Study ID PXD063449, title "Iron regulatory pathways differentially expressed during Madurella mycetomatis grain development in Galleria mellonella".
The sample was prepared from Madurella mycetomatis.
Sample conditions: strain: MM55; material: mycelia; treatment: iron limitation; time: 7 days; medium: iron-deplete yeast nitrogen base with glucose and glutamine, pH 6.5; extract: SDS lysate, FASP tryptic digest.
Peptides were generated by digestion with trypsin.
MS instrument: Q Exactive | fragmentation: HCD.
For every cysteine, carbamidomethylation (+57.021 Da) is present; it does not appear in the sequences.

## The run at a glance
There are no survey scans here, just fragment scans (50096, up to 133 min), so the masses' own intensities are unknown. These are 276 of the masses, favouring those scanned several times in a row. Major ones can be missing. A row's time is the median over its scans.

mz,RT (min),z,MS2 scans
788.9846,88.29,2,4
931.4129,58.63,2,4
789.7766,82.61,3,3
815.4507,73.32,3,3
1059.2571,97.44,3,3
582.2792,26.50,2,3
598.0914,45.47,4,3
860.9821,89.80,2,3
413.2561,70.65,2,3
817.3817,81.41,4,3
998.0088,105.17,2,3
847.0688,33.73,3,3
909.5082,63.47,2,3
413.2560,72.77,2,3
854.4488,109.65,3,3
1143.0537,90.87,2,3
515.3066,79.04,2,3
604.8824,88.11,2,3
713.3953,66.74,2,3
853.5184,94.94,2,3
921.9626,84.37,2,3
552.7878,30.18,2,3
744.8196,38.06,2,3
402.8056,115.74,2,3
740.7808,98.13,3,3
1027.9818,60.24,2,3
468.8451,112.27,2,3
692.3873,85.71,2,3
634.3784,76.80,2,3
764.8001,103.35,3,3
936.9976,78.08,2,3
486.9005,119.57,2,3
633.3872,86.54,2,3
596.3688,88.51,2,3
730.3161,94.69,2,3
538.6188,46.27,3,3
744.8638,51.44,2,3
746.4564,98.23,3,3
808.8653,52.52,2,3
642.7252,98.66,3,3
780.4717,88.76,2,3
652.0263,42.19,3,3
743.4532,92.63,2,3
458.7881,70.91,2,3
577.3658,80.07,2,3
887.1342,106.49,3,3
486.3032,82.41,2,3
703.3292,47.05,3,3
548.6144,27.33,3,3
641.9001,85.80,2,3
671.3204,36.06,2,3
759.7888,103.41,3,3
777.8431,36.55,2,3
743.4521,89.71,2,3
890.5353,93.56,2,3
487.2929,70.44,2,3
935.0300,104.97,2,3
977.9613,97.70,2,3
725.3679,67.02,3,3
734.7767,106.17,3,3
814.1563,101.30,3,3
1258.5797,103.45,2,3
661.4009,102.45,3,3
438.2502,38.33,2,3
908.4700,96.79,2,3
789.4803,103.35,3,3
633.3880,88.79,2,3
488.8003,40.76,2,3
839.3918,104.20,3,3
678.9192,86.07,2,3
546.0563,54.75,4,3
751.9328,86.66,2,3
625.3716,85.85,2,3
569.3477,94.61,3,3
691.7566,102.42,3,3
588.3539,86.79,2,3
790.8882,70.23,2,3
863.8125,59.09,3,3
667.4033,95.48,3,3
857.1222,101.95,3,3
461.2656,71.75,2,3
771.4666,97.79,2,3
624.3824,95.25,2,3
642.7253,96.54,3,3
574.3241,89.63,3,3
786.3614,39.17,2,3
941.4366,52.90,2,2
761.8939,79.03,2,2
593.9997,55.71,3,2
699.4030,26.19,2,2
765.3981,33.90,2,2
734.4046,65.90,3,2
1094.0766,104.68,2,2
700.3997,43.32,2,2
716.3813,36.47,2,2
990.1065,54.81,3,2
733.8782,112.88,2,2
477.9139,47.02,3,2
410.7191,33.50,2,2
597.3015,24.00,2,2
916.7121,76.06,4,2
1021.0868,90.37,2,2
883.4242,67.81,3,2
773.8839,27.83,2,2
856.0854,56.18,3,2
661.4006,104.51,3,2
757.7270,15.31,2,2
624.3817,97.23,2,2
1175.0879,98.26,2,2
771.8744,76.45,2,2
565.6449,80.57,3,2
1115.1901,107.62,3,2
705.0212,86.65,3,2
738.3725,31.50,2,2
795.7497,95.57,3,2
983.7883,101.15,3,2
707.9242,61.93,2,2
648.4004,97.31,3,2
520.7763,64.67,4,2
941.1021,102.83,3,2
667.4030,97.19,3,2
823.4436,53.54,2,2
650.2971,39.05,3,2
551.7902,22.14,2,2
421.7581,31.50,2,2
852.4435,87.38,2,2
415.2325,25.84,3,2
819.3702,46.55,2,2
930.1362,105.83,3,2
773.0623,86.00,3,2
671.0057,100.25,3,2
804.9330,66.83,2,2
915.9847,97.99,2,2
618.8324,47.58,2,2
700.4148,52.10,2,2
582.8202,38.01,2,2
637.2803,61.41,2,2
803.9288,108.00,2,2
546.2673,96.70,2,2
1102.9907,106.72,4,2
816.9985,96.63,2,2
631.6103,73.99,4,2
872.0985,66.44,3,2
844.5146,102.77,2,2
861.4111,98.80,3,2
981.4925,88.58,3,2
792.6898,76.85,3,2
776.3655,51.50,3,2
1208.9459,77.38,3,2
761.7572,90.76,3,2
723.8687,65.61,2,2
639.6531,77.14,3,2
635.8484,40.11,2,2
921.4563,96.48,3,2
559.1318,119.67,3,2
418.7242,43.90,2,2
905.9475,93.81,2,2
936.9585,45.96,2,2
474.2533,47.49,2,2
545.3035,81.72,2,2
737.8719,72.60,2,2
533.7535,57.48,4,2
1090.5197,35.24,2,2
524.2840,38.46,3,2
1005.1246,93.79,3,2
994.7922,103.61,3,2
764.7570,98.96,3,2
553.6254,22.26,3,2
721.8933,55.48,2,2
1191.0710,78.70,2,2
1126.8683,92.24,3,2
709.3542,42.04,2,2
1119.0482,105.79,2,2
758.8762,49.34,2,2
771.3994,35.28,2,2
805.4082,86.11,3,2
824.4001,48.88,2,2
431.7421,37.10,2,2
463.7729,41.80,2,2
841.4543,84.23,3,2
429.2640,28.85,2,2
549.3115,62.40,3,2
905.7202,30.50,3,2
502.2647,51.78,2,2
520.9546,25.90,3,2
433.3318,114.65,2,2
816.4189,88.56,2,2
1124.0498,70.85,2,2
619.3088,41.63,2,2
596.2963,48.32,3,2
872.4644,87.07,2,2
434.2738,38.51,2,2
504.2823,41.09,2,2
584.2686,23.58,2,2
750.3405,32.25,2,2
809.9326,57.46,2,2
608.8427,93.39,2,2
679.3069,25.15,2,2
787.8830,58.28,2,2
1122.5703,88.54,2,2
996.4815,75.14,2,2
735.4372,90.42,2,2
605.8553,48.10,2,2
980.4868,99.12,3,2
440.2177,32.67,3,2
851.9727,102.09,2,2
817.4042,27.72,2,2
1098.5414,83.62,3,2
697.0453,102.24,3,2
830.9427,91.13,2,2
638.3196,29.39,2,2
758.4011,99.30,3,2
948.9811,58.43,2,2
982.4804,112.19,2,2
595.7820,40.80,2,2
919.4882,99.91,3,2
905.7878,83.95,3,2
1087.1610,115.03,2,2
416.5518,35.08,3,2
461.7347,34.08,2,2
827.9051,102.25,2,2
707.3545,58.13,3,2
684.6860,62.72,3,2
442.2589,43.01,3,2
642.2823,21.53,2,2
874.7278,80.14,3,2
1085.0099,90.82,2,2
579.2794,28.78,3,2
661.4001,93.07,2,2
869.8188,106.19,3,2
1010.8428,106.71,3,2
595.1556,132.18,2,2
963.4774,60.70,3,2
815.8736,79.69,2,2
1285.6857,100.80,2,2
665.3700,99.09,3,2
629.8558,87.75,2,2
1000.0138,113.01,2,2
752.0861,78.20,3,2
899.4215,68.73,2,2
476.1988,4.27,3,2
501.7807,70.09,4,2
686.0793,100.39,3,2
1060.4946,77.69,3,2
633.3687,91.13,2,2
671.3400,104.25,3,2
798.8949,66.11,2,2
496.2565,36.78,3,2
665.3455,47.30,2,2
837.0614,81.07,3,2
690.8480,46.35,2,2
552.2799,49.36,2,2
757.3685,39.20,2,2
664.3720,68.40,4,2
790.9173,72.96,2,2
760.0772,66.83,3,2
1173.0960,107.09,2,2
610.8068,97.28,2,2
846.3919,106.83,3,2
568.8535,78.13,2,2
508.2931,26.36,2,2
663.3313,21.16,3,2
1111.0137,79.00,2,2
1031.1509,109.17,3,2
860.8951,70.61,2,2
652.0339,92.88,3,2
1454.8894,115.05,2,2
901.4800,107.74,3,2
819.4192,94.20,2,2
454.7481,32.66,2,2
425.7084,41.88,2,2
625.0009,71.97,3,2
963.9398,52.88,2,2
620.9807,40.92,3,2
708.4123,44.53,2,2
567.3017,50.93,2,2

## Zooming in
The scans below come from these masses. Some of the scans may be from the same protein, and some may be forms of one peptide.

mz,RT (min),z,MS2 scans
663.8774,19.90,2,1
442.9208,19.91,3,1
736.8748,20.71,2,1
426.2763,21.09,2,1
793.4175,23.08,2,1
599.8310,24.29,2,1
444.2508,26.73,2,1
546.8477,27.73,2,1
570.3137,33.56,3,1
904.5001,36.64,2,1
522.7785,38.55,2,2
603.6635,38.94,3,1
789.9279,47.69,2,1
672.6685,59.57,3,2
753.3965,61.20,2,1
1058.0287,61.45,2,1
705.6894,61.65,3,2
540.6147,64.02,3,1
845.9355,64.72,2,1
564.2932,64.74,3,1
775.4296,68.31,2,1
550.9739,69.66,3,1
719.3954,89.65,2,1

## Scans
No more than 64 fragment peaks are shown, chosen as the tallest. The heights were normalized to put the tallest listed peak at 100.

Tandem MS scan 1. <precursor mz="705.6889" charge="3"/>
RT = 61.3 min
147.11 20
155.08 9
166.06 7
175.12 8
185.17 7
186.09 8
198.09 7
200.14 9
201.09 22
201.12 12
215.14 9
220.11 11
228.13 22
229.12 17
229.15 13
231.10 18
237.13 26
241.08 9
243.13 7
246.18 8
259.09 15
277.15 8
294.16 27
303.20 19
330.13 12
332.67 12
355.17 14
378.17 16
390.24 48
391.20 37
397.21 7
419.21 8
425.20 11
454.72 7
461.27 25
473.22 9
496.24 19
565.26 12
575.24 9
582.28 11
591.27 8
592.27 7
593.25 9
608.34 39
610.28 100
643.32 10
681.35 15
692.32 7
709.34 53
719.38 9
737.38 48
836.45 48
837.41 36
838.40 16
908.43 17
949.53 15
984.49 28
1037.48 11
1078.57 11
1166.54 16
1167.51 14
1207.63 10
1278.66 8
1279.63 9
Candidates, best first:
* VHGMANVQAEELVEFASGVK | very strong, 99%
From: ATP synthase subunit alpha (MMYC01_208904, A0A175VRU2)
Labelled peaks:
| m/z | ion |
|---|---|
| 147.11 | y1 |
| 186.09 | internal-AN |
| 200.14 | internal-VQ-CO |
| 201.09 | internal-AE |
| 201.12 | internal-VE-CO |
| 215.14 | internal-EL-CO |
| 228.13 | internal-VQ |
| 229.12 | internal-VE |
| 229.15 | y2-NH3 |
| 231.10 | internal-EE-CO |
| 237.13 | b2 |
| 241.08 | internal-EE-H2O |
| 243.13 | internal-EL |
| 246.18 | y2 |
| 259.09 | internal-EE |
| 294.16 | b3 |
| 303.20 | y3 |
| 355.17 | b7^2+ |
| 390.24 | y4 |
| 419.21 | b8^2+ |
| 425.20 | b4 |
| 454.72 | b9^2+ |
| 461.27 | y5 |
| 496.24 | b5 |
| 582.28 | a6 |
| 592.27 | b6-H2O |
| 593.25 | b6-NH3 |
| 608.34 | y6 |
| 610.28 | b6 |
| 681.35 | a7 |
| 692.32 | b7-NH3 |
| 709.34 | b7 |
| 719.38 | y7-H2O |
| 737.38 | y7 |
| 836.45 | y8 |
| 837.41 | b8 |
| 908.43 | b9 |
| 949.53 | y9 |
| 1037.48 | b10 |
| 1078.57 | y10 |
| 1166.54 | b11 |
| 1207.63 | y11 |
| 1278.66 | y12 |

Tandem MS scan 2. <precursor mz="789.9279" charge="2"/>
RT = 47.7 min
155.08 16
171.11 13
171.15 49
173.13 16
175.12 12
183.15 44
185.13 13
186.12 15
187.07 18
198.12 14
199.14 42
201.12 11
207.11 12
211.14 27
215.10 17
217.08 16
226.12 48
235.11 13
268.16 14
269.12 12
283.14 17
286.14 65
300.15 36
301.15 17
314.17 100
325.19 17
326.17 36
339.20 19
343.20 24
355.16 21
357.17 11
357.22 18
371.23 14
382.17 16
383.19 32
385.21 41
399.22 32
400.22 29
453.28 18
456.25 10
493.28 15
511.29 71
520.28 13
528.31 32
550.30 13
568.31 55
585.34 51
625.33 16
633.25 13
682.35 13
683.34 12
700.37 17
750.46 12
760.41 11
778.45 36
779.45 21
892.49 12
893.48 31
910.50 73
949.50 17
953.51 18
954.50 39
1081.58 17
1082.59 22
Candidates, best first:
* VVDALGNPIDGKGPIN | very strong, 99%
From: ATP synthase subunit alpha (MMYC01_208904, A0A175VRU2)
Labelled peaks:
| m/z | ion |
|---|---|
| 155.08 | internal-GP |
| 171.11 | internal-LG |
| 171.15 | a2 |
| 183.15 | internal-PI-CO |
| 185.13 | internal-AL |
| 186.12 | internal-GK |
| 187.07 | internal-DA |
| 199.14 | b2 |
| 211.14 | internal-PI |
| 215.10 | internal-VD |
| 268.16 | internal-GPI |
| 269.12 | internal-GNP |
| 286.14 | internal-VDA |
| 300.15 | internal-DAL |
| 301.15 | internal-DGK |
| 314.17 | b3 |
| 325.19 | y3-H2O |
| 326.17 | y3-NH3 |
| 343.20 | y3 |
| 357.17 | internal-DALG |
| 357.22 | a4 |
| 383.19 | y4-NH3 |
| 385.21 | b4 |
| 399.22 | internal-VDAL |
| 400.22 | y4 |
| 511.29 | y5-NH3 |
| 528.31 | y5 |
| 568.31 | y6-NH3 |
| 585.34 | y6 |
| 682.35 | y7-H2O |
| 683.34 | y7-NH3 |
| 700.37 | y7 |
| 892.49 | y9-H2O |
| 893.48 | y9-NH3 |
| 910.50 | y9 |

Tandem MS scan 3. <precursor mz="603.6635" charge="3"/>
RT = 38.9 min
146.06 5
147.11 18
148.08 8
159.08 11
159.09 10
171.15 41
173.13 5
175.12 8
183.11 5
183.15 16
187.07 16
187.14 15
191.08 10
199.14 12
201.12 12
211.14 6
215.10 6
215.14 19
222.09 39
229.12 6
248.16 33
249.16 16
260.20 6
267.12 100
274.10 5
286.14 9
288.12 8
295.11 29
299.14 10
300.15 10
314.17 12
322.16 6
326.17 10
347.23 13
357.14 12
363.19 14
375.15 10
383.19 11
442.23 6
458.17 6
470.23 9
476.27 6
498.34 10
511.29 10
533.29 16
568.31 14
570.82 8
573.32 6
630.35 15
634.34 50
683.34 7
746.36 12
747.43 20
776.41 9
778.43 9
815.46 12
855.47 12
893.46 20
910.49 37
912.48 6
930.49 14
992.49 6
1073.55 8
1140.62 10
Compared with scan 2, this peptide measures about 230.13 Da heavier. The peaks in common include that scan's b2 and b3. Shifted by that mass: scan 2's y3 to 573.32 (y5 here), y4 to 630.35 (y6 here), y6 to 815.46 (y8 here), y7 to 930.49 (y9 here), y9 to 1140.62 (y11 here).
Candidates, best first:
* VVDALGNPIDGKGPIN(deam)TK | very strong, 99%
From: ATP synthase subunit alpha (MMYC01_208904, A0A175VRU2)
Labelled peaks:
| m/z | ion |
|---|---|
| 147.11 | y1 |
| 171.15 | a2 |
| 199.14 | b2 |
| 248.16 | y2 |
| 286.14 | internal-VDA |
| 300.15 | internal-DAL |
| 314.17 | b3 |
| 326.17 | internal-PID |
| 363.19 | y3 |
| 383.19 | internal-PIDG |
| 476.27 | y4 |
| 511.29 | internal-PIDGK |
| 568.31 | internal-PIDGKG |
| 570.82 | y11^2+ |
| 573.32 | y5 |
| 630.35 | y6 |
| 815.46 | y8 |
| 912.48 | y9-H2O |
| 930.49 | y9 |
| 1140.62 | y11 |

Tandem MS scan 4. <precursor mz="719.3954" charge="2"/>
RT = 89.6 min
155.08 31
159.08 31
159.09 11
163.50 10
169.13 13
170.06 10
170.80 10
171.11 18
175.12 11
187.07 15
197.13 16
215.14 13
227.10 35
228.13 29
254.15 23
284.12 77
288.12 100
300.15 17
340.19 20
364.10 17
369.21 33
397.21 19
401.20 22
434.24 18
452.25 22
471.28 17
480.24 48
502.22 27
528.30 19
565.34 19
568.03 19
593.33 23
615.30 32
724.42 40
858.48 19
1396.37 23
Candidates, best first:
* TGEIVDVPVGPELL | very strong, 99%
From: ATP synthase subunit alpha (MMYC01_208904, A0A175VRU2)
Labelled peaks:
| m/z | ion |
|---|---|
| 159.08 | b2 |
| 254.15 | internal-PVG |
| 284.12 | internal-GPE |
| 288.12 | b3 |
| 300.15 | internal-GEI |
| 340.19 | internal-PEL |
| 397.21 | internal-GPEL |
| 401.20 | b4 |
| 471.28 | y4 |
| 480.24 | internal-PVGPE |
| 528.30 | y5 |
| 593.33 | internal-PVGPEL |
| 615.30 | b6 |
| 724.42 | y7 |

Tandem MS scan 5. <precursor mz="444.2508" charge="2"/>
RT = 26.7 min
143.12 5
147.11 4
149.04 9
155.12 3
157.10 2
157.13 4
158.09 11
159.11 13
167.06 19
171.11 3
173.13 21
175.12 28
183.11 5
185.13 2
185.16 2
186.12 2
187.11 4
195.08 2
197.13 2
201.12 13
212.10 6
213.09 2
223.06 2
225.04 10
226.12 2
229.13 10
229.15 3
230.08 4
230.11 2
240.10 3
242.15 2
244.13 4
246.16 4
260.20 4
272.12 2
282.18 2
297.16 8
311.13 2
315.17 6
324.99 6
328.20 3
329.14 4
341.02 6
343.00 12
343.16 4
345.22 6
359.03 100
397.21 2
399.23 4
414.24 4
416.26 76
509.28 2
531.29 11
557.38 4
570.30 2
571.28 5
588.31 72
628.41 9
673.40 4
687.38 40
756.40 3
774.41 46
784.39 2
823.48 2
Candidates, best first:
* LSVGDGIAR | very strong, 99%
From: ATP synthase subunit alpha (MMYC01_208904, A0A175VRU2)
Labelled peaks:
| m/z | ion |
|---|---|
| 143.12 | internal-GI-CO |
| 157.10 | internal-VG |
| 157.13 | internal-IA-CO |
| 158.09 | y1-NH3 |
| 159.11 | internal-SV-CO |
| 171.11 | internal-GI |
| 173.13 | a2 |
| 175.12 | y1 |
| 183.11 | b2-H2O |
| 185.13 | internal-IA |
| 187.11 | internal-SV |
| 201.12 | b2 |
| 226.12 | internal-SVG-H2O |
| 229.13 | y2-NH3 |
| 230.08 | internal-GDG |
| 242.15 | internal-GIA |
| 244.13 | internal-SVG |
| 246.16 | y2 |
| 272.12 | internal-VGD |
| 282.18 | b3-H2O |
| 329.14 | internal-VGDG |
| 343.16 | internal-GDGI |
| 399.23 | y4-NH3 |
| 416.26 | y4 |
| 531.29 | y5 |
| 570.30 | y6-H2O |
| 571.28 | y6-NH3 |
| 588.31 | y6 |
| 687.38 | y7 |
| 756.40 | y8-H2O |
| 774.41 | y8 |

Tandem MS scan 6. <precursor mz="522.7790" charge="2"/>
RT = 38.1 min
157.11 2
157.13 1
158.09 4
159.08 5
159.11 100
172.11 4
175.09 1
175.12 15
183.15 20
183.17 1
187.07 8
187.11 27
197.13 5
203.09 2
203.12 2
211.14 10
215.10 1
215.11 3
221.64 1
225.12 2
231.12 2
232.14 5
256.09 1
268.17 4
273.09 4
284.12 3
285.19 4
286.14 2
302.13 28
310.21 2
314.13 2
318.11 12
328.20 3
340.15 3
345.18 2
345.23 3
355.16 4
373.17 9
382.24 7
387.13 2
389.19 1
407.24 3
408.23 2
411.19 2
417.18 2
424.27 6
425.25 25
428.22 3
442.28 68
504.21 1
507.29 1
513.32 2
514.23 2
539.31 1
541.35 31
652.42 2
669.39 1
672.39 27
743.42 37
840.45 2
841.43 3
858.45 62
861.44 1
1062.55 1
Candidates, best first:
* SVDAMVPIGR | very strong, 99%
From: ATP synthase subunit alpha (MMYC01_208904, A0A175VRU2)
Labelled peaks:
| m/z | ion |
|---|---|
| 157.11 | y1-H2O |
| 158.09 | y1-NH3 |
| 159.08 | internal-DA-CO |
| 159.11 | a2 |
| 175.09 | internal-AM-CO |
| 175.12 | y1 |
| 183.15 | internal-PI-CO |
| 187.07 | internal-DA |
| 187.11 | b2 |
| 197.13 | internal-VP |
| 203.09 | internal-AM |
| 203.12 | internal-MV-CO |
| 211.14 | internal-PI |
| 215.11 | y2-NH3 |
| 231.12 | internal-MV |
| 232.14 | y2 |
| 268.17 | internal-PIG |
| 284.12 | b3-H2O |
| 286.14 | internal-VDA |
| 302.13 | b3 |
| 310.21 | internal-VPI |
| 318.11 | internal-DAM |
| 328.20 | y3-NH3 |
| 345.18 | a4 |
| 345.23 | y3 |
| 355.16 | b4-H2O |
| 373.17 | b4 |
| 417.18 | internal-VDAM |
| 424.27 | y4-H2O |
| 425.25 | y4-NH3 |
| 442.28 | y4 |
| 504.21 | b5 |
| 541.35 | y5 |
| 672.39 | y6 |
| 743.42 | y7 |
| 840.45 | y8-H2O |
| 858.45 | y8 |

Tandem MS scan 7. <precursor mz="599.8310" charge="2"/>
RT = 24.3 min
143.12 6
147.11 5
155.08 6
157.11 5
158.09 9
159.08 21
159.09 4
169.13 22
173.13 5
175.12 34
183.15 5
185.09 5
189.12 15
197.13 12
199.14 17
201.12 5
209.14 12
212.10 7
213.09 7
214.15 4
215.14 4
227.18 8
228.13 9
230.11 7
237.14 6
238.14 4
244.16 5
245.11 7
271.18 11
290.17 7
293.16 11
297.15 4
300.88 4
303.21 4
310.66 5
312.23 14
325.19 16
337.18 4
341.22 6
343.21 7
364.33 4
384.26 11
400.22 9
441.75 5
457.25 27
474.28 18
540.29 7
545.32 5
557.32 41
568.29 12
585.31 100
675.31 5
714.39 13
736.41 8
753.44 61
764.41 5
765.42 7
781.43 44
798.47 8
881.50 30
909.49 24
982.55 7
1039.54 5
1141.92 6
Candidates, best first:
* RSVNQPVQTGL | very strong, 99%
From: ATP synthase subunit alpha (MMYC01_208904, A0A175VRU2)
Labelled peaks:
| m/z | ion |
|---|---|
| 189.12 | y2 |
| 290.17 | y3 |
| 293.16 | b5^2+ |
| 325.19 | internal-QPV |
| 343.21 | b3 |
| 400.22 | y4-H2O |
| 457.25 | b4 |
| 557.32 | a5 |
| 568.29 | b5-NH3 |
| 585.31 | b5 |
| 753.44 | a7 |
| 764.41 | b7-NH3 |
| 781.43 | b7 |
| 881.50 | a8 |
| 909.49 | b8 |

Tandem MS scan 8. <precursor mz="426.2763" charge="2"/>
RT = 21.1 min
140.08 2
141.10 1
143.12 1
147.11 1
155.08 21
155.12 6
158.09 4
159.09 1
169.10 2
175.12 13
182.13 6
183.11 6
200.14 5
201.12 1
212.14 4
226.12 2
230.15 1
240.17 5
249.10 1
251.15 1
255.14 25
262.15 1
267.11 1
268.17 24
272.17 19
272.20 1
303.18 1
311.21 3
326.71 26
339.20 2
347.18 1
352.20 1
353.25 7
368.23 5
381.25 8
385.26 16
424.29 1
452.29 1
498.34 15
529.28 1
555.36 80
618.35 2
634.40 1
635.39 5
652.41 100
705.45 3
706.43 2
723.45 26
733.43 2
Candidates, best first:
* KAPGILPR | very strong, 99%
From: ATP synthase subunit alpha (MMYC01_208904, A0A175VRU2)
Labelled peaks:
| m/z | ion |
|---|---|
| 155.08 | internal-PG |
| 158.09 | y1-NH3 |
| 169.10 | b4-NH3^2+ |
| 175.12 | y1 |
| 182.13 | b2-H2O |
| 183.11 | b2-NH3 |
| 200.14 | b2 |
| 226.12 | internal-APG |
| 255.14 | y2-NH3 |
| 268.17 | internal-PGI |
| 272.17 | y2 |
| 326.71 | y6^2+ |
| 339.20 | internal-APGI |
| 368.23 | y3-NH3 |
| 381.25 | internal-PGIL |
| 385.26 | y3 |
| 498.34 | y4 |
| 555.36 | y5 |
| 635.39 | y6-NH3 |
| 652.41 | y6 |
| 706.43 | y7-NH3 |
| 723.45 | y7 |

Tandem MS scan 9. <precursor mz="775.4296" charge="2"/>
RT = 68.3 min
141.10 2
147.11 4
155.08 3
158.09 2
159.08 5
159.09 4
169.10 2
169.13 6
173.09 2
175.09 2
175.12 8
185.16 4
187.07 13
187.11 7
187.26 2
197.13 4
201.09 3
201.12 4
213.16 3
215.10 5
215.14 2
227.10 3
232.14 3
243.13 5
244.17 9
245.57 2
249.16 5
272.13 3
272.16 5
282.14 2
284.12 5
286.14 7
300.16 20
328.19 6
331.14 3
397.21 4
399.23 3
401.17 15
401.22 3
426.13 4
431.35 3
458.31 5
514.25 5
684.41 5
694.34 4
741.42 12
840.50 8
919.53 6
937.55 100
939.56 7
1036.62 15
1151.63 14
Candidates, best first:
* GEIVDVPVGPELLGR | very strong, 99%
From: ATP synthase subunit alpha (MMYC01_208904, A0A175VRU2)
Labelled peaks:
| m/z | ion |
|---|---|
| 155.08 | internal-GP |
| 158.09 | y1-NH3 |
| 159.08 | a2 |
| 169.13 | internal-VP-CO |
| 175.12 | y1 |
| 185.16 | internal-IV-CO |
| 187.07 | b2 |
| 187.11 | internal-VD-CO |
| 197.13 | internal-VP |
| 213.16 | internal-IV |
| 215.10 | internal-VD |
| 215.14 | internal-EI-CO |
| 227.10 | internal-PE |
| 232.14 | y2 |
| 243.13 | internal-EI |
| 272.16 | a3 |
| 282.14 | b3-H2O |
| 284.12 | internal-GPE |
| 300.16 | b3 |
| 328.19 | internal-IVD |
| 399.23 | b4 |
| 458.31 | y4 |
| 514.25 | b5 |
| 684.41 | y6 |
| 741.42 | y7 |
| 840.50 | y8 |
| 919.53 | y9-H2O |
| 937.55 | y9 |
| 1036.62 | y10 |
| 1151.63 | y11 |

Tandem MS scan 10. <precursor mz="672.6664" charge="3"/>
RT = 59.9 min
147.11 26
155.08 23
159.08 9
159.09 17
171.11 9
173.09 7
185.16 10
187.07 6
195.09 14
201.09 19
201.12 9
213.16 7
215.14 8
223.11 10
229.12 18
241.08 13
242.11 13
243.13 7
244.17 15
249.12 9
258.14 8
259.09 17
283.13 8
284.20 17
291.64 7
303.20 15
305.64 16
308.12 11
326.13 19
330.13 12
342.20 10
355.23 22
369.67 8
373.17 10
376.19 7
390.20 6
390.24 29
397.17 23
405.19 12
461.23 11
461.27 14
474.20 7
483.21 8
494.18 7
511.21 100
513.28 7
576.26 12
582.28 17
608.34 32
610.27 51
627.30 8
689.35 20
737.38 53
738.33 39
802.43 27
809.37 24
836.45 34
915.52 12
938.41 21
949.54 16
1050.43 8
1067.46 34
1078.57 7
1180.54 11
Relative to scan 1, this peptide measures about 99.07 Da lighter. Shared peaks include scan 1's y3, y4, y5, y6, y7, y8, y9 and y10. Moved by the same mass: scan 1's b3 to 195.09 (b2 here), b4 to 326.13 (b3 here), b5 to 397.17 (b4 here), b6 to 511.21 (b5 here), b7 to 610.27 (b6 here).
Candidates, best first:
* HGMANVQAEELVEFASGVK | very strong, 99%
From: ATP synthase subunit alpha (MMYC01_208904, A0A175VRU2)
Labelled peaks:
| m/z | ion |
|---|---|
| 147.11 | y1 |
| 159.08 | internal-AS |
| 173.09 | internal-AE-CO |
| 185.16 | internal-LV-CO |
| 195.09 | b2 |
| 201.09 | internal-AE |
| 201.12 | internal-VE-CO |
| 213.16 | internal-LV |
| 215.14 | internal-EL-CO |
| 229.12 | internal-VE |
| 241.08 | internal-EE-H2O |
| 243.13 | internal-EL |
| 259.09 | internal-EE |
| 303.20 | y3 |
| 305.64 | b6^2+ |
| 308.12 | b3-H2O |
| 326.13 | b3 |
| 330.13 | internal-AEE |
| 342.20 | internal-ELV |
| 369.67 | b7^2+ |
| 376.19 | internal-VEF |
| 390.24 | y4 |
| 397.17 | b4 |
| 405.19 | b8^2+ |
| 461.27 | y5 |
| 483.21 | a5 |
| 494.18 | b5-NH3 |
| 511.21 | b5 |
| 582.28 | a6 |
| 608.34 | y6 |
| 610.27 | b6 |
| 737.38 | y7 |
| 738.33 | b7 |
| 809.37 | b8 |
| 836.45 | y8 |
| 938.41 | b9 |
| 949.54 | y9 |
| 1050.43 | b10-NH3 |
| 1067.46 | b10 |
| 1078.57 | y10 |
| 1180.54 | b11 |

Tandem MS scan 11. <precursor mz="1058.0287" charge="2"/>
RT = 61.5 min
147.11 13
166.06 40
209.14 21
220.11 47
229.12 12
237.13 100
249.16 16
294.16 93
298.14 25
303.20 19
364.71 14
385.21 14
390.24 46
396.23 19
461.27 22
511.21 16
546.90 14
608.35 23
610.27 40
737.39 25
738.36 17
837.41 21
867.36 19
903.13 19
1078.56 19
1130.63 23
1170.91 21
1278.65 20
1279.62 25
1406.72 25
The same neutral mass as scan 1, in a different charge state and at about the same time. The peaks in common include that scan's y1, y3, y4, y5, y6, y7, y10 and y12.
Candidates, best first:
* VHGMANVQAEELVEFASGVK | very strong, 99%
From: ATP synthase subunit alpha (MMYC01_208904, A0A175VRU2)
Labelled peaks:
| m/z | ion |
|---|---|
| 147.11 | y1 |
| 209.14 | a2 |
| 229.12 | internal-VE |
| 237.13 | b2 |
| 294.16 | b3 |
| 303.20 | y3 |
| 390.24 | y4 |
| 461.27 | y5 |
| 608.35 | y6 |
| 610.27 | b6 |
| 737.39 | y7 |
| 837.41 | b8 |
| 1078.56 | y10 |
| 1278.65 | y12 |
| 1279.62 | b12 |
| 1406.72 | y13 |

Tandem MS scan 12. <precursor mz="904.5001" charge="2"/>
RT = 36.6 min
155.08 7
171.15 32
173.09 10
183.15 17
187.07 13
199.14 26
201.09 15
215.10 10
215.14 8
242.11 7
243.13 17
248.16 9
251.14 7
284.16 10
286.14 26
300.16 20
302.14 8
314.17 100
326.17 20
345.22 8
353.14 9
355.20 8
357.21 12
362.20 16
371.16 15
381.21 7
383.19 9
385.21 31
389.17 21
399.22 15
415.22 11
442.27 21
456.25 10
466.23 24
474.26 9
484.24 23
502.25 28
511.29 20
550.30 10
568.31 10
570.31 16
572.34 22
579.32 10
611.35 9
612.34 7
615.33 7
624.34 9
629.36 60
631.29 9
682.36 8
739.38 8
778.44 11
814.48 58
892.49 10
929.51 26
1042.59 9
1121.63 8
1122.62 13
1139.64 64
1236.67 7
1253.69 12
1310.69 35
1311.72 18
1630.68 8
Compared with scan 3, the neutral mass is about 0.98 Da lighter. Shared peaks include scan 3's b2, b3 and y2. Shifted by that mass: scan 3's y3 to 362.20, y5 to 572.34, y6 to 629.36, y8 to 814.48, y9 to 929.51.
Candidates, best first:
* VVDALGNPIDGKGPINTK | very strong, 99%
From: ATP synthase subunit alpha (MMYC01_208904, A0A175VRU2)
Labelled peaks:
| m/z | ion |
|---|---|
| 155.08 | internal-GP |
| 171.15 | a2 |
| 187.07 | internal-DA |
| 199.14 | b2 |
| 215.10 | internal-VD |
| 248.16 | y2 |
| 286.14 | internal-VDA |
| 300.16 | internal-DAL |
| 314.17 | b3 |
| 326.17 | internal-PID |
| 357.21 | a4 |
| 362.20 | y3 |
| 383.19 | internal-PIDG |
| 385.21 | b4 |
| 399.22 | internal-VDAL |
| 456.25 | y9-H2O^2+ |
| 511.29 | internal-PIDGK |
| 568.31 | internal-PIDGKG |
| 572.34 | y5 |
| 611.35 | y6-H2O |
| 612.34 | y6-NH3 |
| 629.36 | y6 |
| 814.48 | y8 |
| 929.51 | y9 |
| 1042.59 | y10 |
| 1121.63 | y11-H2O |
| 1122.62 | y11-NH3 |
| 1139.64 | y11 |
| 1236.67 | b13 |
| 1253.69 | y12 |
| 1310.69 | y13 |

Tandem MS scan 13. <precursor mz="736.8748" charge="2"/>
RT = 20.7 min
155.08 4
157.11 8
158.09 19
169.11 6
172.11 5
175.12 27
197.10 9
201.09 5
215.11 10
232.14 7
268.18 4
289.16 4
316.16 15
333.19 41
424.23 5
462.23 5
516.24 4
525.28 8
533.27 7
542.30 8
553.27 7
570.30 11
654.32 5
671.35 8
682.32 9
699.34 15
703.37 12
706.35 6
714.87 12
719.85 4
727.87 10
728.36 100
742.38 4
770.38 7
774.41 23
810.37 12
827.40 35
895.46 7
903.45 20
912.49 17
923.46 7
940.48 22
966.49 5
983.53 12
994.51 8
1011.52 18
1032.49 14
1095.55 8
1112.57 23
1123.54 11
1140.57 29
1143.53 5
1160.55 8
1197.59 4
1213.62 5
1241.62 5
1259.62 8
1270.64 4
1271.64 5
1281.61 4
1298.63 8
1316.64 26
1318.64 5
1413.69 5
Candidates, best first:
* RGVQEEAGLAETGR | very strong, 99%
From: ATP synthase subunit alpha (MMYC01_208904, A0A175VRU2)
Labelled peaks:
| m/z | ion |
|---|---|
| 157.11 | y1-H2O |
| 158.09 | y1-NH3 |
| 175.12 | y1 |
| 197.10 | b2-NH3 |
| 201.09 | internal-EA |
| 215.11 | y2-NH3 |
| 232.14 | y2 |
| 316.16 | y3-NH3 |
| 333.19 | y3 |
| 424.23 | b4-NH3 |
| 462.23 | y4 |
| 516.24 | y5-NH3 |
| 533.27 | y5 |
| 542.30 | a5 |
| 553.27 | b5-NH3 |
| 570.30 | b5 |
| 671.35 | a6 |
| 682.32 | b6-NH3 |
| 699.34 | b6 |
| 703.37 | y7 |
| 727.87 | precursor-H2O^2+ |
| 728.36 | precursor-NH3^2+ |
| 742.38 | a7 |
| 770.38 | b7 |
| 774.41 | y8 |
| 810.37 | b8-NH3 |
| 827.40 | b8 |
| 903.45 | y9 |
| 912.49 | a9 |
| 923.46 | b9-NH3 |
| 940.48 | b9 |
| 983.53 | a10 |
| 1011.52 | b10 |
| 1032.49 | y10 |
| 1112.57 | a11 |
| 1123.54 | b11-NH3 |
| 1140.57 | b11 |
| 1143.53 | y11-NH3 |
| 1160.55 | y11 |
| 1213.62 | a12 |
| 1241.62 | b12 |
| 1259.62 | y12 |
| 1270.64 | a13 |
| 1271.64 | a13 iso1 |
| 1281.61 | b13-NH3 |
| 1298.63 | b13 |
| 1316.64 | y13 |

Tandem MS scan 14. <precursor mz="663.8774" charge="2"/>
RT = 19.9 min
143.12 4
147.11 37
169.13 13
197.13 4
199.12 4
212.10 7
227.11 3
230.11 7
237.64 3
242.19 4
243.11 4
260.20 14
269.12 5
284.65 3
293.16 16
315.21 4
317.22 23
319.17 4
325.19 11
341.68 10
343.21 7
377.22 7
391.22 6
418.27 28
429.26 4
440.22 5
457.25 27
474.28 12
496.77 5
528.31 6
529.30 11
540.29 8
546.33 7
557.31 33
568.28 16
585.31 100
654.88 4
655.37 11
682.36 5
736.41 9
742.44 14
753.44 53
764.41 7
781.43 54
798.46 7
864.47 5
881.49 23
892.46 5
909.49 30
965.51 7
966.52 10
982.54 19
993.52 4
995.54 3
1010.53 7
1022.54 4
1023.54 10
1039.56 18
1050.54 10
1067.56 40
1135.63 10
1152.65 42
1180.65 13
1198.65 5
Against scan 7, the neutral mass is about 128.09 Da heavier. Shared peaks include that scan's b3, b4, b5, b7 and b8. Shifted by that mass: scan 7's y2 to 317.22 (y3 here), y3 to 418.27 (y4 here).
Candidates, best first:
* RSVNQPVQTGLK | very strong, 99%
From: ATP synthase subunit alpha (MMYC01_208904, A0A175VRU2)
Labelled peaks:
| m/z | ion |
|---|---|
| 147.11 | y1 |
| 169.13 | internal-PV-CO |
| 197.13 | internal-PV |
| 212.10 | internal-QT-H2O |
| 227.11 | b2-NH3 |
| 230.11 | internal-QT |
| 242.19 | y2-H2O |
| 243.11 | internal-NQ |
| 260.20 | y2 |
| 315.21 | a3 |
| 317.22 | y3 |
| 325.19 | internal-QPV |
| 341.68 | b6^2+ |
| 343.21 | b3 |
| 391.22 | b7^2+ |
| 418.27 | y4 |
| 429.26 | a4 |
| 440.22 | b4-NH3 |
| 457.25 | b4 |
| 496.77 | b9-H2O^2+ |
| 528.31 | y5-H2O |
| 529.30 | y5-NH3 |
| 546.33 | y5 |
| 557.31 | a5 |
| 568.28 | b5-NH3 |
| 585.31 | b5 |
| 654.88 | precursor-H2O^2+ |
| 655.37 | precursor-NH3^2+ |
| 682.36 | b6 |
| 742.44 | y7 |
| 753.44 | a7 |
| 764.41 | b7-NH3 |
| 781.43 | b7 |
| 881.49 | a8 |
| 892.46 | b8-NH3 |
| 909.49 | b8 |
| 982.54 | a9 |
| 993.52 | b9-NH3 |
| 1010.53 | b9 |
| 1039.56 | a10 |
| 1050.54 | b10-NH3 |
| 1067.56 | b10 |
| 1152.65 | a11 |
| 1180.65 | b11 |

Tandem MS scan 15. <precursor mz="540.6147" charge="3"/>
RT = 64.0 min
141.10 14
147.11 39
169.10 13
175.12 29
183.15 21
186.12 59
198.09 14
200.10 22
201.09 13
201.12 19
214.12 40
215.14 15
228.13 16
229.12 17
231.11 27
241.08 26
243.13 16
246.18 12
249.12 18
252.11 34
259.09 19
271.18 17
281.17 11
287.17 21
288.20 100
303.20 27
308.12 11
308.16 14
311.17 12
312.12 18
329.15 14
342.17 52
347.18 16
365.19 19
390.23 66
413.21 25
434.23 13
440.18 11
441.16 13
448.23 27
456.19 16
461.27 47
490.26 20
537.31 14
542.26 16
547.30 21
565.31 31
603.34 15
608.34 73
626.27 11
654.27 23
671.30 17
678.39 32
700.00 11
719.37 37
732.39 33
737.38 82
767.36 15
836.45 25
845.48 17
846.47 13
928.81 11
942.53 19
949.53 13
Relative to scan 10, the neutral mass is about 396.16 Da lighter. Shared peaks include that scan's y1, y3, y4, y5, y6, y7, y8 and y9. Shifted by that mass: that scan's b6 to 214.12 (b2 here), b7 to 342.17 (b3 here), b8 to 413.21 (b4 here), b9 to 542.26 (b5 here), b10 to 671.30 (b6 here).
Candidates, best first:
* NVQAEELVEFASGVK | very strong, 99%
From: ATP synthase subunit alpha (MMYC01_208904, A0A175VRU2)
Labelled peaks:
| m/z | ion |
|---|---|
| 147.11 | y1 |
| 186.12 | a2 |
| 200.10 | internal-QA |
| 201.09 | internal-AE |
| 201.12 | internal-VE-CO |
| 214.12 | b2 |
| 215.14 | internal-EL-CO |
| 228.13 | internal-VQ |
| 229.12 | internal-VE |
| 241.08 | internal-EE-H2O |
| 243.13 | internal-EL |
| 246.18 | y2 |
| 259.09 | internal-EE |
| 303.20 | y3 |
| 329.15 | internal-QAE |
| 342.17 | b3 |
| 390.23 | y4 |
| 413.21 | b4 |
| 461.27 | y5 |
| 542.26 | b5 |
| 608.34 | y6 |
| 654.27 | b6-NH3 |
| 671.30 | b6 |
| 719.37 | y7-H2O |
| 737.38 | y7 |
| 767.36 | b7-NH3 |
| 836.45 | y8 |
| 949.53 | y9 |

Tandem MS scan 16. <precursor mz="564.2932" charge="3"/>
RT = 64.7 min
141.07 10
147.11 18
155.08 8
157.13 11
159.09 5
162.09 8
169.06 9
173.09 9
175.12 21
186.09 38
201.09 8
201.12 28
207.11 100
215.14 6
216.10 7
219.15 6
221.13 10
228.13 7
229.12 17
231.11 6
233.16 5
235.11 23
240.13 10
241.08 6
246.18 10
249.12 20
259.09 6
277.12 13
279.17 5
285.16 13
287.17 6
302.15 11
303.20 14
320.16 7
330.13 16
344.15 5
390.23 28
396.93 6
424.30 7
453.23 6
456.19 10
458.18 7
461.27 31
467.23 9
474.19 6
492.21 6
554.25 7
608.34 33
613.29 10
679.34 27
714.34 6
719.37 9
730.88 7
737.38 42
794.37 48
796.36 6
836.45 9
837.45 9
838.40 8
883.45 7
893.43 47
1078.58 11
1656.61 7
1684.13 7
Compared with scan 15, this peptide measures about 71.04 Da heavier. The peaks in common include that scan's y1, y2, y3, y4, y5, y6, y7 and y8. Shifted by that mass: that scan's b2 to 285.16 (b3 here), b5 to 613.29 (b6 here).
Candidates, best first:
* ANVQAEELVEFASGVK | very strong, 99%
From: ATP synthase subunit alpha (MMYC01_208904, A0A175VRU2)
Labelled peaks:
| m/z | ion |
|---|---|
| 147.11 | y1 |
| 169.06 | b2-NH3 |
| 186.09 | b2 |
| 216.10 | internal-ASG |
| 246.18 | y2 |
| 285.16 | b3 |
| 303.20 | y3 |
| 330.13 | internal-AEE |
| 390.23 | y4 |
| 458.18 | internal-QAEE |
| 461.27 | y5 |
| 467.23 | b5-NH3 |
| 608.34 | y6 |
| 613.29 | b6 |
| 719.37 | y7-H2O |
| 737.38 | y7 |
| 836.45 | y8 |
| 837.45 | y8 iso1 |
| 838.40 | b8-NH3 |
| 1078.58 | y10 |

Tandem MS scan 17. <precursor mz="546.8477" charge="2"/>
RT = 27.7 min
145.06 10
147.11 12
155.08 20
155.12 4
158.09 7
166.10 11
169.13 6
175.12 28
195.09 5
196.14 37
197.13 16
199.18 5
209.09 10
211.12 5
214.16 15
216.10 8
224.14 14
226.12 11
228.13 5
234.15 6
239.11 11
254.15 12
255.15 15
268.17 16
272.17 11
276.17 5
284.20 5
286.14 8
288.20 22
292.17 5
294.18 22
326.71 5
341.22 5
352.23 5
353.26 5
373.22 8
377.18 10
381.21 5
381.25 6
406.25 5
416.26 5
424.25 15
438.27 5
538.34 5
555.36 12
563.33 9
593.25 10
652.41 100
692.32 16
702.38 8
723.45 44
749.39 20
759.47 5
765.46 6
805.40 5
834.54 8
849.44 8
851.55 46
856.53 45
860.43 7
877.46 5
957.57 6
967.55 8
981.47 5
Compared with scan 8, the neutral mass is about 241.14 Da heavier. Recurring here: scan 8's y1, y2, y5, y6, y6^2+ and y7.
Candidates, best first:
* QLKAPGILPR | very strong, 99%
From: ATP synthase subunit alpha (MMYC01_208904, A0A175VRU2)
Labelled peaks:
| m/z | ion |
|---|---|
| 158.09 | y1-NH3 |
| 175.12 | y1 |
| 214.16 | a2 |
| 224.14 | b2-H2O |
| 226.12 | internal-APG |
| 255.15 | y2-NH3 |
| 268.17 | internal-PGI |
| 272.17 | y2 |
| 284.20 | internal-GIL |
| 326.71 | y6^2+ |
| 352.23 | b3-H2O |
| 381.25 | internal-PGIL |
| 424.25 | b4-NH3 |
| 538.34 | b5 |
| 555.36 | y5 |
| 652.41 | y6 |
| 723.45 | y7 |
| 851.55 | y8 |

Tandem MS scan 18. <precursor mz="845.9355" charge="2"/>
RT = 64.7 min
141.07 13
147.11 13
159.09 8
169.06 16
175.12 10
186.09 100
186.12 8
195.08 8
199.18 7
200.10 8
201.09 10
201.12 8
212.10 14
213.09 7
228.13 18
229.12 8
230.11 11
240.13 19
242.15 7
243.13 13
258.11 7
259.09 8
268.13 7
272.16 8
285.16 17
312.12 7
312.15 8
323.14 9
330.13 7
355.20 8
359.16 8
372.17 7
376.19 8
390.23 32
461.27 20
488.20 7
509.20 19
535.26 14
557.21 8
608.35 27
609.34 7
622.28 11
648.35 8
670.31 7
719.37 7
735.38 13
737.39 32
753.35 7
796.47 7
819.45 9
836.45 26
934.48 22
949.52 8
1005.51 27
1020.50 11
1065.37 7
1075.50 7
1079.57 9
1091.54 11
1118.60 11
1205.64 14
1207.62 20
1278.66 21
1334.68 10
Same neutral mass as scan 16, at another charge and at about the same time. Recurring here: that scan's b2, b3, y1, y4, y5, y6, y7 and y8.
Candidates, best first:
* ANVQAEELVEFASGVK | very strong, 99%
From: ATP synthase subunit alpha (MMYC01_208904, A0A175VRU2)
Labelled peaks:
| m/z | ion |
|---|---|
| 147.11 | y1 |
| 169.06 | b2-NH3 |
| 186.09 | b2 |
| 200.10 | internal-QA |
| 201.09 | internal-AE |
| 201.12 | internal-VE-CO |
| 228.13 | internal-VQ |
| 229.12 | internal-VE |
| 243.13 | internal-EL |
| 259.09 | internal-EE |
| 268.13 | b3-NH3 |
| 285.16 | b3 |
| 312.12 | internal-AEE-H2O |
| 330.13 | internal-AEE |
| 372.17 | internal-EEL |
| 376.19 | internal-VEF |
| 390.23 | y4 |
| 461.27 | y5 |
| 608.35 | y6 |
| 719.37 | y7-H2O |
| 737.39 | y7 |
| 836.45 | y8 |
| 949.52 | y9 |
| 1207.62 | y11 |
| 1278.66 | y12 |

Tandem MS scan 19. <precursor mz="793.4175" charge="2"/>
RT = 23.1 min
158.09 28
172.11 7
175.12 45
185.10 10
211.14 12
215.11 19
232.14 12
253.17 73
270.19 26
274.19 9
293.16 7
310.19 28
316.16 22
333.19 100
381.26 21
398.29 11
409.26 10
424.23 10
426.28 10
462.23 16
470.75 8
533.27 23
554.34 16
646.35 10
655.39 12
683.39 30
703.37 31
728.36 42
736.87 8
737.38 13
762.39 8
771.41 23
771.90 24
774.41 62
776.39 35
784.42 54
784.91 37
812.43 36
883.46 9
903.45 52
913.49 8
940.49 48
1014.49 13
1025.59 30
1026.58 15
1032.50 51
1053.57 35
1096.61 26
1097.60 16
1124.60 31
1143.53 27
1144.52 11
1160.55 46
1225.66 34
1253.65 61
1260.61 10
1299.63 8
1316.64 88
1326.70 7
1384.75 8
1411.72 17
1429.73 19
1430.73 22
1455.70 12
Compared with scan 13, this peptide measures about 113.09 Da heavier. Recurring here: scan 13's y4, y5, y7, y8, y9, y10, y11 and y13. Shifted by that mass: scan 13's b5 to 683.39 (b6 here), b6 to 812.43 (b7 here), b7 to 883.46 (b8 here), b8 to 940.49 (b9 here), b9 to 1053.57 (b10 here).
Candidates, best first:
* IRGVQEEAGLAETGR | very strong, 99%
From: ATP synthase subunit alpha (MMYC01_208904, A0A175VRU2)
Labelled peaks:
| m/z | ion |
|---|---|
| 158.09 | y1-NH3 |
| 175.12 | y1 |
| 215.11 | y2-NH3 |
| 232.14 | y2 |
| 253.17 | b2-NH3 |
| 270.19 | b2 |
| 310.19 | b3-NH3 |
| 316.16 | y3-NH3 |
| 333.19 | y3 |
| 398.29 | a4 |
| 409.26 | b4-NH3 |
| 426.28 | b4 |
| 462.23 | y4 |
| 470.75 | b9^2+ |
| 533.27 | y5 |
| 554.34 | b5 |
| 646.35 | y6 |
| 655.39 | a6 |
| 683.39 | b6 |
| 703.37 | y7 |
| 728.36 | y14-NH3^2+ |
| 736.87 | y14^2+ |
| 737.38 | y14^2+ iso1 |
| 774.41 | y8 |
| 784.42 | precursor-H2O^2+ |
| 784.91 | precursor-NH3^2+ |
| 812.43 | b7 |
| 883.46 | b8 |
| 903.45 | y9 |
| 940.49 | b9 |
| 1014.49 | y10-H2O |
| 1032.50 | y10 |
| 1053.57 | b10 |
| 1096.61 | a11 |
| 1124.60 | b11 |
| 1143.53 | y11-NH3 |
| 1160.55 | y11 |
| 1225.66 | a12 |
| 1253.65 | b12 |
| 1299.63 | y13-NH3 |
| 1316.64 | y13 |
| 1411.72 | b14 |

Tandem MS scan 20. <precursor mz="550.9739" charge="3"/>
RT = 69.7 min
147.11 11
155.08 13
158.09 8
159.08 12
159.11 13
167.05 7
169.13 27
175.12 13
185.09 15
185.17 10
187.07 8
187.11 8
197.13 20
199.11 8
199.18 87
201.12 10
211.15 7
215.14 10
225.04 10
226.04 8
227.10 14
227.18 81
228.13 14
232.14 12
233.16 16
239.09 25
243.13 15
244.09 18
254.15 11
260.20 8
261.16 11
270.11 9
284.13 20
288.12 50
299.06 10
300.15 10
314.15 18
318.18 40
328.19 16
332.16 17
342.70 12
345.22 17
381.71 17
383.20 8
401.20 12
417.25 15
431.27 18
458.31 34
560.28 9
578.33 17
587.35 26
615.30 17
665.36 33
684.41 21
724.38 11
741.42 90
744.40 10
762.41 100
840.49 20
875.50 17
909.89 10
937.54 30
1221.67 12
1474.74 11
Relative to scan 9, this peptide measures about 101.06 Da heavier. Shared peaks include scan 9's y1, y2, y4, y6, y7, y8 and y9. Shifted by that mass: that scan's b2 to 288.12 (b3 here), b3 to 401.20 (b4 here), b5 to 615.30 (b6 here).
Candidates, best first:
* TGEIVDVPVGPELLGR | very strong, 99%
From: ATP synthase subunit alpha (MMYC01_208904, A0A175VRU2)
Labelled peaks:
| m/z | ion |
|---|---|
| 158.09 | y1-NH3 |
| 159.08 | b2 |
| 175.12 | y1 |
| 232.14 | y2 |
| 254.15 | internal-PVG |
| 270.11 | b3-H2O |
| 284.13 | internal-GPE |
| 288.12 | b3 |
| 300.15 | internal-GEI |
| 328.19 | internal-IVD |
| 342.70 | y6^2+ |
| 345.22 | y3 |
| 383.20 | b4-H2O |
| 401.20 | b4 |
| 458.31 | y4 |
| 587.35 | y5 |
| 615.30 | b6 |
| 684.41 | y6 |
| 741.42 | y7 |
| 840.49 | y8 |
| 937.54 | y9 |
Probably co-isolated: LLIPSFLGGGK (2+, m/z 551.34): y1 147.11, b2 227.18, y4 318.18, y6 578.33, y7 665.36, y8 762.41, y9 875.50

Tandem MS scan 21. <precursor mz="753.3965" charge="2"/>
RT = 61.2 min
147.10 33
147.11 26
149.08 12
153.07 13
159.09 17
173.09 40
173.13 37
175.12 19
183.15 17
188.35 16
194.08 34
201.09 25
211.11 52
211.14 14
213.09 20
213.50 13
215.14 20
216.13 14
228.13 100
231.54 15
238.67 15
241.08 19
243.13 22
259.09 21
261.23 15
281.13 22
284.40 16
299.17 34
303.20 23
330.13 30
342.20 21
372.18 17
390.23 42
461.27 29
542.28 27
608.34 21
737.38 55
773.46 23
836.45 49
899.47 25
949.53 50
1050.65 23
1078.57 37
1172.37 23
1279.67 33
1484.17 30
Relative to scan 15, this peptide measures about 114.04 Da lighter. The peaks in common include that scan's y1, y3, y4, y5, y6, y7, y8 and y9. Moved by the same mass: that scan's b3 to 228.13 (b2 here), b4 to 299.17 (b3 here).
Candidates, best first:
* VQAEELVEFASGVK | very strong, 99%
From: ATP synthase subunit alpha (MMYC01_208904, A0A175VRU2)
Labelled peaks:
| m/z | ion |
|---|---|
| 147.11 | y1 |
| 173.09 | internal-AE-CO |
| 201.09 | internal-AE |
| 211.11 | b2-NH3 |
| 215.14 | internal-EL-CO |
| 228.13 | b2 |
| 241.08 | internal-EE-H2O |
| 243.13 | internal-EL |
| 259.09 | internal-EE |
| 299.17 | b3 |
| 303.20 | y3 |
| 330.13 | internal-AEE |
| 342.20 | internal-ELV |
| 372.18 | internal-EEL |
| 390.23 | y4 |
| 461.27 | y5 |
| 608.34 | y6 |
| 737.38 | y7 |
| 836.45 | y8 |
| 949.53 | y9 |
| 1078.57 | y10 |

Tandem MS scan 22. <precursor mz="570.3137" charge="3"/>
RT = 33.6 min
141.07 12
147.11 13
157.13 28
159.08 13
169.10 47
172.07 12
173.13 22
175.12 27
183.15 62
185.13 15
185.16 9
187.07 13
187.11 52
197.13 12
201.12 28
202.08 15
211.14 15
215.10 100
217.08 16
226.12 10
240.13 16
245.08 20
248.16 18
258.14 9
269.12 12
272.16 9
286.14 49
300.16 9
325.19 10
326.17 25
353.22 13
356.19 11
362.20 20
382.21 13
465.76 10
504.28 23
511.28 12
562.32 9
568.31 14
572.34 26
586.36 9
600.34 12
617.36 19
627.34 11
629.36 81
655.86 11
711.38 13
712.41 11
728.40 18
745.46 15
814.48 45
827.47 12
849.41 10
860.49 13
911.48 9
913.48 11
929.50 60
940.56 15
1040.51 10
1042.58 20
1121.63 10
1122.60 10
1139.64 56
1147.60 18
Compared with scan 12, the neutral mass is about 99.07 Da lighter. The peaks in common include that scan's y2, y3, y5, y6, y8, y9, y10 and y11. Shifted by that mass: that scan's b3 to 215.10 (b2 here), b4 to 286.14 (b3 here).
Candidates, best first:
* VDALGNPIDGKGPINTK | very strong, 99%
From: ATP synthase subunit alpha (MMYC01_208904, A0A175VRU2)
Labelled peaks:
| m/z | ion |
|---|---|
| 147.11 | y1 |
| 157.13 | internal-AL-CO |
| 159.08 | internal-DA-CO |
| 172.07 | internal-GN |
| 183.15 | internal-PI-CO |
| 185.13 | internal-AL |
| 187.07 | internal-DA |
| 187.11 | a2 |
| 211.14 | internal-PI |
| 215.10 | b2 |
| 248.16 | y2 |
| 258.14 | a3 |
| 269.12 | internal-GNP |
| 286.14 | b3 |
| 300.16 | internal-DAL |
| 325.19 | internal-NPI |
| 326.17 | internal-PID |
| 356.19 | internal-ALGN |
| 362.20 | y3 |
| 382.21 | internal-LGNP |
| 511.28 | internal-PIDGK |
| 568.31 | internal-PIDGKG |
| 572.34 | y5 |
| 627.34 | y12^2+ |
| 629.36 | y6 |
| 655.86 | y13^2+ |
| 712.41 | y14^2+ |
| 814.48 | y8 |
| 929.50 | y9 |
| 1042.58 | y10 |
| 1121.63 | y11-H2O |
| 1139.64 | y11 |

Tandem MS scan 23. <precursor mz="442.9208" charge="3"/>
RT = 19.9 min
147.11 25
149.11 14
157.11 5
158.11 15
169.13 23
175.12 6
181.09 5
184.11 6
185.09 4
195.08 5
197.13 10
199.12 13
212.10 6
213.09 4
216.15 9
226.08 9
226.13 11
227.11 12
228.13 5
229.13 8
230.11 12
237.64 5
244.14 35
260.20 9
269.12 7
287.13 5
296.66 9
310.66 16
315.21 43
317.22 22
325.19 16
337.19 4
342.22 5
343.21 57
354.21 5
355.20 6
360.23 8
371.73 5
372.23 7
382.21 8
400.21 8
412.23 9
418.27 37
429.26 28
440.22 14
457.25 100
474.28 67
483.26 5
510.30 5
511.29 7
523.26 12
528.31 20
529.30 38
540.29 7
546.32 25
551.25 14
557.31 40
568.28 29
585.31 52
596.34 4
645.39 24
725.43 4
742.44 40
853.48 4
Same neutral mass as scan 14, in a different charge state and at about the same time. Shared peaks include scan 14's b4, b5, y1, y2, y3, y4, y5 and y7.
Candidates, best first:
* RSVNQPVQTGLK | very strong, 99%
From: ATP synthase subunit alpha (MMYC01_208904, A0A175VRU2)
Labelled peaks:
| m/z | ion |
|---|---|
| 147.11 | y1 |
| 169.13 | internal-PV-CO |
| 197.13 | internal-PV |
| 212.10 | internal-QT-H2O |
| 216.15 | a2 |
| 226.13 | b2-H2O |
| 227.11 | b2-NH3 |
| 228.13 | internal-VQ |
| 229.13 | b4^2+ |
| 230.11 | internal-QT |
| 244.14 | b2 |
| 260.20 | y2 |
| 269.12 | internal-QTG-H2O |
| 287.13 | internal-QTG |
| 315.21 | a3 |
| 317.22 | y3 |
| 325.19 | internal-QPV |
| 343.21 | b3 |
| 371.73 | y7^2+ |
| 418.27 | y4 |
| 429.26 | a4 |
| 440.22 | b4-NH3 |
| 457.25 | b4 |
| 483.26 | internal-PVQTG |
| 528.31 | y5-H2O |
| 529.30 | y5-NH3 |
| 546.32 | y5 |
| 557.31 | a5 |
| 568.28 | b5-NH3 |
| 585.31 | b5 |
| 596.34 | internal-PVQTGL |
| 645.39 | y6 |
| 725.43 | y7-NH3 |
| 742.44 | y7 |
| 853.48 | y8-NH3 |

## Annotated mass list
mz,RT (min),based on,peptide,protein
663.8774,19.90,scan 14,RSVNQPVQTGLK,ATP synthase subunit alpha (A0A175VRU2)
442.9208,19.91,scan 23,RSVNQPVQTGLK,ATP synthase subunit alpha (A0A175VRU2)
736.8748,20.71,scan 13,RGVQEEAGLAETGR,ATP synthase subunit alpha (A0A175VRU2)
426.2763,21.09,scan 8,KAPGILPR,ATP synthase subunit alpha (A0A175VRU2)
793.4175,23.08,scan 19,IRGVQEEAGLAETGR,ATP synthase subunit alpha (A0A175VRU2)
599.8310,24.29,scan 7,RSVNQPVQTGL,ATP synthase subunit alpha (A0A175VRU2)
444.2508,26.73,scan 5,LSVGDGIAR,ATP synthase subunit alpha (A0A175VRU2)
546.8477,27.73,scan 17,QLKAPGILPR,ATP synthase subunit alpha (A0A175VRU2)
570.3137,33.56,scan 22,VDALGNPIDGKGPINTK,ATP synthase subunit alpha (A0A175VRU2)
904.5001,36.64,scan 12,VVDALGNPIDGKGPINTK,ATP synthase subunit alpha (A0A175VRU2)
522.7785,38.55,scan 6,SVDAMVPIGR,ATP synthase subunit alpha (A0A175VRU2)
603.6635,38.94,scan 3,VVDALGNPIDGKGPIN(deam)TK,ATP synthase subunit alpha (A0A175VRU2)
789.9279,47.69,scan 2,VVDALGNPIDGKGPIN,ATP synthase subunit alpha (A0A175VRU2)
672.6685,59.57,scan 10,HGMANVQAEELVEFASGVK,ATP synthase subunit alpha (A0A175VRU2)
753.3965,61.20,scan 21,VQAEELVEFASGVK,ATP synthase subunit alpha (A0A175VRU2)
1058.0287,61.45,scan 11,VHGMANVQAEELVEFASGVK,ATP synthase subunit alpha (A0A175VRU2)
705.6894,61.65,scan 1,VHGMANVQAEELVEFASGVK,ATP synthase subunit alpha (A0A175VRU2)
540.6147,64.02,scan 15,NVQAEELVEFASGVK,ATP synthase subunit alpha (A0A175VRU2)
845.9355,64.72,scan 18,ANVQAEELVEFASGVK,ATP synthase subunit alpha (A0A175VRU2)
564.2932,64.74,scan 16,ANVQAEELVEFASGVK,ATP synthase subunit alpha (A0A175VRU2)
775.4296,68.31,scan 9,GEIVDVPVGPELLGR,ATP synthase subunit alpha (A0A175VRU2)
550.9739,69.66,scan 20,TGEIVDVPVGPELLGR,ATP synthase subunit alpha (A0A175VRU2)
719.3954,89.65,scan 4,TGEIVDVPVGPELL,ATP synthase subunit alpha (A0A175VRU2)

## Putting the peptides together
- Scans 1, 2, 3, 4, 5, 6, 7, 8, 9, 10, 11, 12, 13, 14, 15, 16, 17, 18, 19, 20, 21, 22 and 23: 19 peptides of ATP synthase subunit alpha (MMYC01_208904, A0A175VRU2). These scans cover residues 58-72, 74-102, 133-166 and 172-203 of its 552 residues.